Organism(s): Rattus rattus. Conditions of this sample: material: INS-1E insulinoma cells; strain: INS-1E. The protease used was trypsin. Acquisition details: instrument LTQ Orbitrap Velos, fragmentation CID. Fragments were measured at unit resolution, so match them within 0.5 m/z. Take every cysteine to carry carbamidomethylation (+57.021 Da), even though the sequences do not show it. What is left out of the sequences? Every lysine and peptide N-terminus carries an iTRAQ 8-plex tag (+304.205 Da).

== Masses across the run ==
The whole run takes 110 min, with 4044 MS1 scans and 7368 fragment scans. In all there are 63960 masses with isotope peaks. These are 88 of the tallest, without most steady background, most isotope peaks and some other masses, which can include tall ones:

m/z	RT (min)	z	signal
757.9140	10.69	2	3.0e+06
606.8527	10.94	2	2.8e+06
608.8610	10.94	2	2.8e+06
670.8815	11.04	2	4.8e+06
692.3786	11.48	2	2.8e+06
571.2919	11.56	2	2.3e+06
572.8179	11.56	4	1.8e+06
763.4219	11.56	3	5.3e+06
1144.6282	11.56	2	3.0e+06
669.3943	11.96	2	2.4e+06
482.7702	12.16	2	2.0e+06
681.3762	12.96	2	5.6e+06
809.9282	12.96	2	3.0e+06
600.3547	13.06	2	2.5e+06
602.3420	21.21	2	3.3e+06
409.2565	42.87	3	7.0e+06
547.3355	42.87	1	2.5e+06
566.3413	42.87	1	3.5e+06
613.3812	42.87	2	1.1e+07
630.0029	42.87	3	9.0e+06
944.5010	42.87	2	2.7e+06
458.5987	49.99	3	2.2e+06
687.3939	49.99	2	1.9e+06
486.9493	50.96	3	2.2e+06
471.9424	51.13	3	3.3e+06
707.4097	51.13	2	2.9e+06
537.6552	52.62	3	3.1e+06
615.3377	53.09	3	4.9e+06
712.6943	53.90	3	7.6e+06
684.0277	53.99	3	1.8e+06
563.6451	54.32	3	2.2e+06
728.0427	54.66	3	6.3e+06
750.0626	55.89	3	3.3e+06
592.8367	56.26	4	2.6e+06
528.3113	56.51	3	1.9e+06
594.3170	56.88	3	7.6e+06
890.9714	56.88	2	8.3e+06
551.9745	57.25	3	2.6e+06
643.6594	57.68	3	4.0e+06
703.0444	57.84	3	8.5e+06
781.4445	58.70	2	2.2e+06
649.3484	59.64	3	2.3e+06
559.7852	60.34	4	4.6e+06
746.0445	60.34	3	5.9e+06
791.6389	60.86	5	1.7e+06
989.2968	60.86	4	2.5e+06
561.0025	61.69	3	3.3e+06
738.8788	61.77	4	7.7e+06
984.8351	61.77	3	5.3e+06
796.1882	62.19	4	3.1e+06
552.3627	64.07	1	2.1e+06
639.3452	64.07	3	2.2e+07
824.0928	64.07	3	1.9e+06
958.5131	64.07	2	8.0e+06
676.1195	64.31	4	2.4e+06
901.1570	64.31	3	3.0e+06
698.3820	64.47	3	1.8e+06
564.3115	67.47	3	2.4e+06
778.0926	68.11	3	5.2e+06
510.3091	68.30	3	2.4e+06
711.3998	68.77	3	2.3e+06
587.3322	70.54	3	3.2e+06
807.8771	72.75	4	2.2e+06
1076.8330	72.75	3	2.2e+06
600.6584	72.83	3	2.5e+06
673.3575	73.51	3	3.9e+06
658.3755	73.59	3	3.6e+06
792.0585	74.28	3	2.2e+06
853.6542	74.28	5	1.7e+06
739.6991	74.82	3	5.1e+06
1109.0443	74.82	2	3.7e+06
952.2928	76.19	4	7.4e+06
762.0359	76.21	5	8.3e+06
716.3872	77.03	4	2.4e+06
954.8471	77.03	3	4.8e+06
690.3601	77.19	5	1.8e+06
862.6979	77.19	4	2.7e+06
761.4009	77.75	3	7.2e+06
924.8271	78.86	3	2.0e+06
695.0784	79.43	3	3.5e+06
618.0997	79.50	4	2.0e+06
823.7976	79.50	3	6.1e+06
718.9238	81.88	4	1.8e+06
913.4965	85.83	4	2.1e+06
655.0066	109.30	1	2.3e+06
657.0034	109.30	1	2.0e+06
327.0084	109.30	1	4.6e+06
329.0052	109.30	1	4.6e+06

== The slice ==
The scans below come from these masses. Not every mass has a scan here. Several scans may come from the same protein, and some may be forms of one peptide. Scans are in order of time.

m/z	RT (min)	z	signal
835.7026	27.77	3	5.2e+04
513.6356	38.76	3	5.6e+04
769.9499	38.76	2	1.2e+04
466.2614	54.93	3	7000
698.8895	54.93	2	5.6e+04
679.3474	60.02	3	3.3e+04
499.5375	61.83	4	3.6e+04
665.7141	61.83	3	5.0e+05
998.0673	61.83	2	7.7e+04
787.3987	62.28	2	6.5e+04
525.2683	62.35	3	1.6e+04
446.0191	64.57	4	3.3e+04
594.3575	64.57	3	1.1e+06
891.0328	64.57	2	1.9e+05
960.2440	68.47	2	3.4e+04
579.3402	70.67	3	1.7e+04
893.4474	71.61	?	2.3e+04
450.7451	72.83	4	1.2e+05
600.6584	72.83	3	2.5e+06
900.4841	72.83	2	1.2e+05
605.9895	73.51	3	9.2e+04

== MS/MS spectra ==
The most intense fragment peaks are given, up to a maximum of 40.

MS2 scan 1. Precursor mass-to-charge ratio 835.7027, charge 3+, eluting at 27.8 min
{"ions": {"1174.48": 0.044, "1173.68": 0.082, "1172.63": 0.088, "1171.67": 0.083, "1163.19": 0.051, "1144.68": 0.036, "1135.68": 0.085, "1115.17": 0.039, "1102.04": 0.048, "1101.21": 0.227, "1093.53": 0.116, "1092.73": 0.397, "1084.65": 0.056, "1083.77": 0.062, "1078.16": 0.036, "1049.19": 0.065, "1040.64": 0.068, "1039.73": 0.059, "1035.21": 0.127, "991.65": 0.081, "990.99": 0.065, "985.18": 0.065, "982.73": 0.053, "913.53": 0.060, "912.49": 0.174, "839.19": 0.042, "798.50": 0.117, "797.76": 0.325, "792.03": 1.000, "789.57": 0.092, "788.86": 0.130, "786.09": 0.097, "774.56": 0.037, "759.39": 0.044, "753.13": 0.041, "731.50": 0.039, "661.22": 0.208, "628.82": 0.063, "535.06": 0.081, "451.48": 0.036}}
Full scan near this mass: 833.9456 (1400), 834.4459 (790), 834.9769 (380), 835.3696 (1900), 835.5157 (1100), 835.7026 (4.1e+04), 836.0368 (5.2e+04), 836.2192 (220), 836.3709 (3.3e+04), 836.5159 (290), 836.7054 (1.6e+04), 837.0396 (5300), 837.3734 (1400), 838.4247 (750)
Fragment assignments:
- y13(2+), 797.76
- b6, 912.49
- b7(2+), 535.06
- b15(2+), 990.99
- b15(3+), 661.22
- b18(3+), 792.03
- y11-H2O(2+), 628.82
- b6 13C, 913.53
Sequences that fit:
1. SQGGYDRYSGGNYRDNYDN, 60%
2. other, 40%
Source protein: RNA-binding protein 3 (Rbm3, Q925G0, Rattus norvegicus), if the peptide is right

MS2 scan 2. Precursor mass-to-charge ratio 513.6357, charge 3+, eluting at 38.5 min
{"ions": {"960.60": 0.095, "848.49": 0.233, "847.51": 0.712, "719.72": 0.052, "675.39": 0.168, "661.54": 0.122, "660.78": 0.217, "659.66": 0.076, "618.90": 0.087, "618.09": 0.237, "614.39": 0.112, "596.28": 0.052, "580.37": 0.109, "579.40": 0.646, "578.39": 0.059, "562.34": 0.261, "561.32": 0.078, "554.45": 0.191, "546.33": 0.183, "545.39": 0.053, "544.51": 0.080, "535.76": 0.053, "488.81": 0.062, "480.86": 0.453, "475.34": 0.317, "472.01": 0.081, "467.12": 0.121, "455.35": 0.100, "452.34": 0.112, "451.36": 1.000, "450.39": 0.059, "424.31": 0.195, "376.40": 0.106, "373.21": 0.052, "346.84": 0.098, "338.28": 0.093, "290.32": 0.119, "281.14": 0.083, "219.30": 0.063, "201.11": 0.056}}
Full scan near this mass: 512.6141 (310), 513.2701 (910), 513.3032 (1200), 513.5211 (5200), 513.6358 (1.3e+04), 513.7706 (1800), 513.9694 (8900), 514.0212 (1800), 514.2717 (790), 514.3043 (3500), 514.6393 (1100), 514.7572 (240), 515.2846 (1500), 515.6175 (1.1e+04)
Fragment assignments:
- y1, 451.36
- y2, 579.40
- y2(2+), 290.32
- y3(2+), 346.84
- b1, 376.40
- b2, 475.34
- b3, 546.33
- b4, 675.39
- b4(2+), 338.28
- b6, 847.51
- b7, 960.60
- b7(2+), 480.86
- y2-H2O, 561.32
- y2-NH3, 562.34
- b7-H2O(2+), 472.01
- b8-H2O(2+), 535.76
- y1 13C, 452.34
- y2 13C, 580.37
- b6 13C, 848.49
Sequences that fit:
1. AVAEGDLQK, 99%
Source protein: Ac2-233 (Igtp, Q7TPJ1, Rattus norvegicus)

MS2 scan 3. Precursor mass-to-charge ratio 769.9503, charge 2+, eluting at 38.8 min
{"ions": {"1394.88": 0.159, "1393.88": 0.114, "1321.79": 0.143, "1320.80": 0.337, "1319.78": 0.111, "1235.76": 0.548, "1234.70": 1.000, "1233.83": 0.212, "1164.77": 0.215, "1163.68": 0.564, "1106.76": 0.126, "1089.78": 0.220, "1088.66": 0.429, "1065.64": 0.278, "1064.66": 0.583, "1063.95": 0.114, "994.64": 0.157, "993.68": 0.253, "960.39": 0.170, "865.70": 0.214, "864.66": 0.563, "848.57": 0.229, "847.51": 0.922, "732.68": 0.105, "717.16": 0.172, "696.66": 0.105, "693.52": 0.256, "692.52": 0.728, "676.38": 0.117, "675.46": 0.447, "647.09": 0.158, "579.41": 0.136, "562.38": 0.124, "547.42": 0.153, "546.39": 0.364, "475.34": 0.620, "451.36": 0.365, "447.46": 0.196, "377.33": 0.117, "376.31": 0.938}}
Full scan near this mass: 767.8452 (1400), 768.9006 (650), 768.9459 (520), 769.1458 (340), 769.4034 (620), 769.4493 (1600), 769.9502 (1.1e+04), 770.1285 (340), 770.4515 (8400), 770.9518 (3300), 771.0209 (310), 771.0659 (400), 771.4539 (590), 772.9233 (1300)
The same neutral mass as scan 2, in a different charge state and at about the same time. The peaks in common include that scan's b1, b2, b3, b4, b6, y1 and y2.
Fragment assignments:
- y1, 451.36
- y2, 579.41
- y3, 692.52
- y5, 864.66
- y6, 993.68
- y7, 1064.66
- y8, 1163.68
- b1, 376.31
- b2, 475.34
- b3, 546.39
- b4, 675.46
- b6, 847.51
- b8, 1088.66
- y2-NH3, 562.38
- a2, 447.46
- b1 13C, 377.33
- b3 13C, 547.42
- b4 13C, 676.38
- y3 13C, 693.52
- b6 13C, 848.57
- y5 13C, 865.70
- y6 13C, 994.64
- y7 13C, 1065.64
- b8 13C, 1089.78
- y8 13C, 1164.77
Sequences that fit:
1. AVAEGDLQK, 99%
Source protein: Ac2-233 (Igtp, Q7TPJ1, Rattus norvegicus)

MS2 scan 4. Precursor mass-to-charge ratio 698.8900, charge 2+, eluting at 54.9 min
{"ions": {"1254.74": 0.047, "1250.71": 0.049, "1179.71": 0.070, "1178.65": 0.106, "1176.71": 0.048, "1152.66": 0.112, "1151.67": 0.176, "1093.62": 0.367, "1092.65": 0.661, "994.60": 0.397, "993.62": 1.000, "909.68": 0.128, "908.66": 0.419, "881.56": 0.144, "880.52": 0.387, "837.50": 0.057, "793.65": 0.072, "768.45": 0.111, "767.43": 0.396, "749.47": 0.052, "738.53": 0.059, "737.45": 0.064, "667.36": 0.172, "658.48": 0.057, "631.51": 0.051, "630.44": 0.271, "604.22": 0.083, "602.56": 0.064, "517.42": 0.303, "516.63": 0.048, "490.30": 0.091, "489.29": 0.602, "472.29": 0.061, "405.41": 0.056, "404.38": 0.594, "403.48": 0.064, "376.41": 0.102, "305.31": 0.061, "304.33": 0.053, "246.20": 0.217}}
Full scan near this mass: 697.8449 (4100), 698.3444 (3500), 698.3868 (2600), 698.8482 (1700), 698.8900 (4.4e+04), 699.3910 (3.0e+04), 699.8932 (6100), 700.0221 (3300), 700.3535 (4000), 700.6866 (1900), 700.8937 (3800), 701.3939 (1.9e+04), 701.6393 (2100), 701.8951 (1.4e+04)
Fragment assignments:
- y2, 246.20
- y4, 489.29
- y5, 604.22
- y6, 767.43
- y7, 880.52
- y8, 993.62
- b1, 404.38
- b2, 517.42
- b3, 630.44
- b4, 793.65
- b5, 908.66
- b7, 1151.67
- y4-NH3, 472.29
- y6-H2O, 749.47
- a1, 376.41
- a3, 602.56
- b1 13C, 405.41
- y4 13C, 490.30
- b3 13C, 631.51
- y6 13C, 768.45
- y7 13C, 881.56
- b5 13C, 909.68
- y8 13C, 994.60
- b7 13C, 1152.66
Sequences that fit:
1. VLIYDNEAR, 99%
Source protein: Citron rho-interacting kinase (Cit, E9PSL7, Rattus norvegicus)

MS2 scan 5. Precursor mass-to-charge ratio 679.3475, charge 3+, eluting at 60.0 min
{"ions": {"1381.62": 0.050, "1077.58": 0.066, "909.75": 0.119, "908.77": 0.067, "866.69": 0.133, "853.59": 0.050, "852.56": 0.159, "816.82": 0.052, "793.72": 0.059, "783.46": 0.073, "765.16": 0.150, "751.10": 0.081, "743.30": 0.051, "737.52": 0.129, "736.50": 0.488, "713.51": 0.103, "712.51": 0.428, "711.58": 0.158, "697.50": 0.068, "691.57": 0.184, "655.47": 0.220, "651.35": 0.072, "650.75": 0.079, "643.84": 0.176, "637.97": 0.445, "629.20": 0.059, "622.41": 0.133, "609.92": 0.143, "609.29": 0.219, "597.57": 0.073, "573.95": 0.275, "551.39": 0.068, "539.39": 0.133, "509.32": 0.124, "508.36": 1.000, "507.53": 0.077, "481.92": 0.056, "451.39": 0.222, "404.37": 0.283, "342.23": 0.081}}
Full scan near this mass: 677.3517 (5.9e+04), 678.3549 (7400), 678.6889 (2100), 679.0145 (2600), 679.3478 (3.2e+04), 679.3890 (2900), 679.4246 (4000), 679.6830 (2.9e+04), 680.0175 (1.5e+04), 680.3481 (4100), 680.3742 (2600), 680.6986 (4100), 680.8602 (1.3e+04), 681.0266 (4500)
Fragment assignments:
- y1, 451.39
- y2, 508.36
- y3, 655.47
- y4, 712.51
- y5, 783.46
- y9(2+), 650.75
- y11(2+), 743.30
- y12(2+), 816.82
- b1, 404.37
- b2, 551.39
- b3, 622.41
- b4, 736.50
- b10, 1381.62
- b10(2+), 691.57
- b11(2+), 765.16
- b12(2+), 793.72
- y2 13C, 509.32
- y4 13C, 713.51
- b4 13C, 737.52
Sequences that fit:
1. VFANP[Oxidation]EDCAGFGK, 50%
2. other, 50%
Source protein: Microsomal glutathione S-transferase 1 (Mgst1, P08011, Rattus norvegicus), if the peptide is right

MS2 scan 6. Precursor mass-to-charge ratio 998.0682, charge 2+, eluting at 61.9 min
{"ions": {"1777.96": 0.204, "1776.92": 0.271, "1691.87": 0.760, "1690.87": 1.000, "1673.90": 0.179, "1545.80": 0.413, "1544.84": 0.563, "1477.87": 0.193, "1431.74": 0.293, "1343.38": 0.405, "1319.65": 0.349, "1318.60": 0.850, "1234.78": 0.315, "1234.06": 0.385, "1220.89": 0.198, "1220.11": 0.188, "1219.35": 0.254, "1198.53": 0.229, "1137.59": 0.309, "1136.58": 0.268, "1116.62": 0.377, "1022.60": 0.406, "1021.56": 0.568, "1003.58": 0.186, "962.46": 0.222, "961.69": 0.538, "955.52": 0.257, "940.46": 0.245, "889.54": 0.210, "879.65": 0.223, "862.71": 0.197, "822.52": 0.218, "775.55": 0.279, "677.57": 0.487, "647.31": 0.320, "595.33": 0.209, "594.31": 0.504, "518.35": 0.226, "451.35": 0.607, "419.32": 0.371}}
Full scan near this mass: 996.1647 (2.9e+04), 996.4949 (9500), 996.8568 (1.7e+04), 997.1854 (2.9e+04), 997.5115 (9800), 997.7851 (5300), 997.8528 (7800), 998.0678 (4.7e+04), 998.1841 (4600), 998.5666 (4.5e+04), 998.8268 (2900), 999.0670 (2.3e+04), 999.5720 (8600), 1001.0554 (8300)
Fragment assignments:
- y1, 451.35
- y3, 677.57
- y5, 879.65
- y8, 1220.89
- y10, 1477.87
- b1, 419.32
- b2, 518.35
- b3, 647.31
- b5, 889.54
- b6, 1003.58
- b7, 1116.62
- b9, 1318.60
- b10, 1431.74
- b11, 1544.84
- y4-NH3 or b4, 775.55
- b9 13C, 1319.65
- b11 13C, 1545.80
Sequences that fit:
1. NVEQNNLSDLIK, 99%
Source protein: U6 small nuclear RNA (adenine-(43)-N(6))-methyltransferase (Mettl16, D3Z9M1, Rattus norvegicus)

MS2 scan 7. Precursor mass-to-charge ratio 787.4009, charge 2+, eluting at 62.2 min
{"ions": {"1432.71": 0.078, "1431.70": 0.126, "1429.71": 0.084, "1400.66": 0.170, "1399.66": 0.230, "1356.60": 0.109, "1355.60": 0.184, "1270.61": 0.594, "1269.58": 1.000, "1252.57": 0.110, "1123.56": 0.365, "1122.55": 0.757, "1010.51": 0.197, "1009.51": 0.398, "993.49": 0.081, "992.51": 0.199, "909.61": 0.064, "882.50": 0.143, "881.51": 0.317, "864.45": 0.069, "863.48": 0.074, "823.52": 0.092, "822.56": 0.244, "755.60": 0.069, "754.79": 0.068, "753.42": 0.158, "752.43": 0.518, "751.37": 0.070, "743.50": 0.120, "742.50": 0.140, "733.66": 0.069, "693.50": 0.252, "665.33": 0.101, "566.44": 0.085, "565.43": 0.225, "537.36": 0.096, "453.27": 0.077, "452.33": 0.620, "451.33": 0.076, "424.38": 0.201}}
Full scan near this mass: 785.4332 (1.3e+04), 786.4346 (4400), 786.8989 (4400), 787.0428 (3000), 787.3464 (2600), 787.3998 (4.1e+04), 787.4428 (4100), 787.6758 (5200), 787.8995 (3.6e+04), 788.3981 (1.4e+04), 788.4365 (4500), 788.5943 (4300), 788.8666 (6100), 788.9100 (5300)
Fragment assignments:
- y5, 665.33
- y6, 752.43
- y7, 881.51
- y8, 1009.51
- y9, 1122.55
- b1, 452.33
- b2, 565.43
- b3, 693.50
- b4, 822.56
- b5, 909.61
- b9, 1399.66
- y7-H2O, 863.48
- y8-NH3, 992.51
- a1, 424.38
- a2, 537.36
- b1 13C, 453.27
- b2 13C, 566.44
- y6 13C, 753.42
- b4 13C, 823.52
- y7 13C, 882.50
- y8-NH3 13C, 993.49
- y8 13C, 1010.51
- y9 13C, 1123.56
- b9 13C, 1400.66
Sequences that fit:
1. FLQESFNNDR, 99%
Source protein: Cullin-3 (Cul3, B5DF89, Rattus norvegicus)

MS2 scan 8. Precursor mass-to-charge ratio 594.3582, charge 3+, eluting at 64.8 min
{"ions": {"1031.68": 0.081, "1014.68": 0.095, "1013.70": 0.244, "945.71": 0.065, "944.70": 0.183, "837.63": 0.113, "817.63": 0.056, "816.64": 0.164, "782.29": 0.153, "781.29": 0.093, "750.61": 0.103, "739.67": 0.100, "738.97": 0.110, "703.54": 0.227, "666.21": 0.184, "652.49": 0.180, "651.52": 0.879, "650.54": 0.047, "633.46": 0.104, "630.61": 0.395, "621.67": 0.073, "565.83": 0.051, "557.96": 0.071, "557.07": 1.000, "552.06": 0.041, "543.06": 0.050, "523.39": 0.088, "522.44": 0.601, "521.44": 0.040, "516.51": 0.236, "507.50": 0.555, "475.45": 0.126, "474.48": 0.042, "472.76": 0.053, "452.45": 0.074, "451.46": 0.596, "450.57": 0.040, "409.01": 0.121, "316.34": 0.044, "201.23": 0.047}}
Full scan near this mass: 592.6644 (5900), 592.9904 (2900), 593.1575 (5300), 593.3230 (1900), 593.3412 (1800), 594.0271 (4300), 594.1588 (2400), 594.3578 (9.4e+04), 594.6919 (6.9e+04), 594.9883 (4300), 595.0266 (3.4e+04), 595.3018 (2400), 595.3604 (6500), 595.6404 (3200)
Fragment assignments:
- y1, 451.46
- y2, 522.44
- y3, 651.52
- y4, 750.61
- y5, 837.63
- b2, 475.45
- b4, 703.54
- b5, 816.64
- b5(2+), 409.01
- b6, 944.70
- b6(2+), 472.76
- b7, 1031.68
- b7(2+), 516.51
- b8(2+), 565.83
- b9(2+), 630.61
- b10(2+), 666.21
- y3-H2O, 633.46
- y6-H2O(2+), 474.48
- b7-H2O, 1013.70
- b7-H2O(2+), 507.50
- b8-H2O(2+), 557.07
- b9-H2O(2+), 621.67
- y1 13C, 452.45
- y2 13C, 523.39
- y3 13C, 652.49
- b5 13C, 817.63
- b6 13C, 945.71
- b7-H2O 13C, 1014.68
Sequences that fit:
1. GILDIQSVEAK, 99%
Source protein: Small VCP/p97-interacting protein (Svip, P0C0A9, Rattus norvegicus)

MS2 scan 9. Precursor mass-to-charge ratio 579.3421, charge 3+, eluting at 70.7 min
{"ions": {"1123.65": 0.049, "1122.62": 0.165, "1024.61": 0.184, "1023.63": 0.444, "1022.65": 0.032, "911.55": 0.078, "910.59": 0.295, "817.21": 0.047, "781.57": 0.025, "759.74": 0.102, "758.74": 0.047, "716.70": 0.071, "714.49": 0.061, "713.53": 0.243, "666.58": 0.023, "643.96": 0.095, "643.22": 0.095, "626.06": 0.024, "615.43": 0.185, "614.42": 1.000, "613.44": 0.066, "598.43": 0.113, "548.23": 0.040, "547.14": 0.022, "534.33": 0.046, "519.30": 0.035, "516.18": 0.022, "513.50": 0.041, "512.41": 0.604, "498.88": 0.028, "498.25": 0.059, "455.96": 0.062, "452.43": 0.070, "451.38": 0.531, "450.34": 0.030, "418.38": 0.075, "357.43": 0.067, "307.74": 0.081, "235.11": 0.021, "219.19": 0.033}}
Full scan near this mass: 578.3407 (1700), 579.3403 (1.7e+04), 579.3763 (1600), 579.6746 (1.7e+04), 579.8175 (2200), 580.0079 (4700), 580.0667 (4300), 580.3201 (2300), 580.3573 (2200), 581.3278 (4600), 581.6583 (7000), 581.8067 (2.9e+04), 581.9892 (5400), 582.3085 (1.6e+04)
Fragment assignments:
- y1, 451.38
- y2, 614.42
- y2(2+), 307.74
- y3, 713.53
- y3(2+), 357.43
- b1, 418.38
- b2, 519.30
- b3, 666.58
- b4, 781.57
- b5, 910.59
- b5(2+), 455.96
- b6, 1023.63
- b6(2+), 512.41
- b7, 1122.62
- b8(2+), 643.22
- y1 13C, 452.43
- y2 13C, 615.43
- y3 13C, 714.49
- b5 13C, 911.55
- b6 13C, 1024.61
- b7 13C, 1123.65
Sequences that fit:
1. LTFDEIVYK, 99%
Source protein: RING-type E3 ubiquitin transferase (Dzip3, D4A1V8, Rattus norvegicus)

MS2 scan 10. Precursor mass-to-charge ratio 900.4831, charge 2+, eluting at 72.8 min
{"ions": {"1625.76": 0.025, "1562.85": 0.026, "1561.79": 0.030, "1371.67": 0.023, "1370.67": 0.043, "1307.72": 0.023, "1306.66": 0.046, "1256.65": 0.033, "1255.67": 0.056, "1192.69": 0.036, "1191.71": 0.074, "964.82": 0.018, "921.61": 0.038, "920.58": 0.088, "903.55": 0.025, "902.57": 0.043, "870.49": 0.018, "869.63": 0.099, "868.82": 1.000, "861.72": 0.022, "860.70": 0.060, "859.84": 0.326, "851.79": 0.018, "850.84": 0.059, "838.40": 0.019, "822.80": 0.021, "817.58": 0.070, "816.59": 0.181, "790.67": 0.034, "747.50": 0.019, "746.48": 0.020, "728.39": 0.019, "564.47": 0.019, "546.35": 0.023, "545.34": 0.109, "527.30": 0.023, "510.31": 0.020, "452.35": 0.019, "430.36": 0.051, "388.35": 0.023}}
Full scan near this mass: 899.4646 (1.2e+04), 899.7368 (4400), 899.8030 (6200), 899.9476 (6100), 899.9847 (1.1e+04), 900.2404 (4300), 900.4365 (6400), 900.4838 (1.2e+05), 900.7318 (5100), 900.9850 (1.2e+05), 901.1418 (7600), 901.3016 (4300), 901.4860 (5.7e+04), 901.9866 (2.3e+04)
Fragment assignments:
- y3, 430.36
- y4, 545.34
- y7, 920.58
- b1, 452.35
- b8, 1255.67
- b9, 1370.67
- b11, 1625.76
- y4-H2O, 527.30
- y7-H2O, 902.57
- y4 13C, 546.35
- y7 13C, 921.61
- b8 13C, 1256.65
- b9 13C, 1371.67
Sequences that fit:
1. M[Oxidation]LSLDFLDDVRR, 90%
Source protein: Signal peptidase complex catalytic subunit SEC11A (Sec11a, P42667, Rattus norvegicus)

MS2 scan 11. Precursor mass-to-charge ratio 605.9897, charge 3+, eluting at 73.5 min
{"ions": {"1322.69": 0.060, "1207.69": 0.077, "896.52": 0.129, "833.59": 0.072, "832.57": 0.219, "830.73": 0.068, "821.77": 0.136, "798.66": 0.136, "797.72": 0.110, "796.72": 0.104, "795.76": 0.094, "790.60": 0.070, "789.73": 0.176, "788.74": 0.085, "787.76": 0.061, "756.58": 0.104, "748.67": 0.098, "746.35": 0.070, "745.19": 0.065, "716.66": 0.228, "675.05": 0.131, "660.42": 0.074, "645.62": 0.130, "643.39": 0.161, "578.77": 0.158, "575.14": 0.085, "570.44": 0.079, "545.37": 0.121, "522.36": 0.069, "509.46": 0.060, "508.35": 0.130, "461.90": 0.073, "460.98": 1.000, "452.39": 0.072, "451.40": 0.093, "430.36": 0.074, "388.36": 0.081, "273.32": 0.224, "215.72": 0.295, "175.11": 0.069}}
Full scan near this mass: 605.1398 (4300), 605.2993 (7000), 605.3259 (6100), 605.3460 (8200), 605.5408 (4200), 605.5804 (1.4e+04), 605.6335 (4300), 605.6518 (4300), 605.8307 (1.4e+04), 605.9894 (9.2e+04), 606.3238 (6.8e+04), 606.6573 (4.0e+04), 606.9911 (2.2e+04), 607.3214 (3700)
Fragment assignments:
- y1, 175.11
- y3, 430.36
- y3(2+), 215.72
- y4, 545.37
- y4(2+), 273.32
- y5, 660.42
- y7(2+), 460.98
- y9(2+), 575.14
- y11(2+), 675.05
- b5, 896.52
- b6(2+), 522.36
- b7(2+), 578.77
- b11(2+), 821.77
- y5-NH3, 643.39
Sequences that fit:
1. M[Dioxidation]LSLDFLDDVRR, 90%
Source protein: Signal peptidase complex catalytic subunit SEC11A (Sec11a, P42667, Rattus norvegicus)

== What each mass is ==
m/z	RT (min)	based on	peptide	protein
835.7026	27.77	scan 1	SQGGYDRYSGGNYRDNYDN (uncertain)	Rbm3, if the peptide is right
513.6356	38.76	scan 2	AVAEGDLQK	Igtp
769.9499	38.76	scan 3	AVAEGDLQK	Igtp
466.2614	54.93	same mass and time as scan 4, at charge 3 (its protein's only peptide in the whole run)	VLIYDNEAR	Cit (rests on one peptide)
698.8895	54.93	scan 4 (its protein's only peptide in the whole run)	VLIYDNEAR	Cit (rests on one peptide)
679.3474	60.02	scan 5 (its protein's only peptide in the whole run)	VFANP[Oxidation]EDCAGFGK (only a guess)	Mgst1, if the peptide is right (rests on one peptide)
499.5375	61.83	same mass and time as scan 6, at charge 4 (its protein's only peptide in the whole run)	NVEQNNLSDLIK	Mettl16 (rests on one peptide)
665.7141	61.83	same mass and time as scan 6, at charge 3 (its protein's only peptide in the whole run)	NVEQNNLSDLIK	Mettl16 (rests on one peptide)
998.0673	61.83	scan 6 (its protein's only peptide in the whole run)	NVEQNNLSDLIK	Mettl16 (rests on one peptide)
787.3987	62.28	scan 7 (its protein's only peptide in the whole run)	FLQESFNNDR	Cul3 (rests on one peptide)
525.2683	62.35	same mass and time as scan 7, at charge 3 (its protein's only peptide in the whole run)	FLQESFNNDR	Cul3 (rests on one peptide)
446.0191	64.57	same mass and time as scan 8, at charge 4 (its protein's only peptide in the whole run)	GILDIQSVEAK	Svip (rests on one peptide)
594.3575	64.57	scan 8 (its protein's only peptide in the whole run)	GILDIQSVEAK	Svip (rests on one peptide)
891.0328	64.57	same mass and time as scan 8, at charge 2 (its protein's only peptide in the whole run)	GILDIQSVEAK	Svip (rests on one peptide)
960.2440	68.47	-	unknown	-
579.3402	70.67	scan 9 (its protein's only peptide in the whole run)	LTFDEIVYK	Dzip3 (rests on one peptide)
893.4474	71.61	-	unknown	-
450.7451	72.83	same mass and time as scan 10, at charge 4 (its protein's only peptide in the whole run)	M[Oxidation]LSLDFLDDVRR	Sec11a (rests on one peptide)
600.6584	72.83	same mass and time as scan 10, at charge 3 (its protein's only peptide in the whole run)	M[Oxidation]LSLDFLDDVRR	Sec11a (rests on one peptide)
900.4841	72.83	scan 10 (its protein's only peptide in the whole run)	M[Oxidation]LSLDFLDDVRR	Sec11a (rests on one peptide)
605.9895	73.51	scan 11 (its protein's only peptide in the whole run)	M[Dioxidation]LSLDFLDDVRR	Sec11a (rests on one peptide)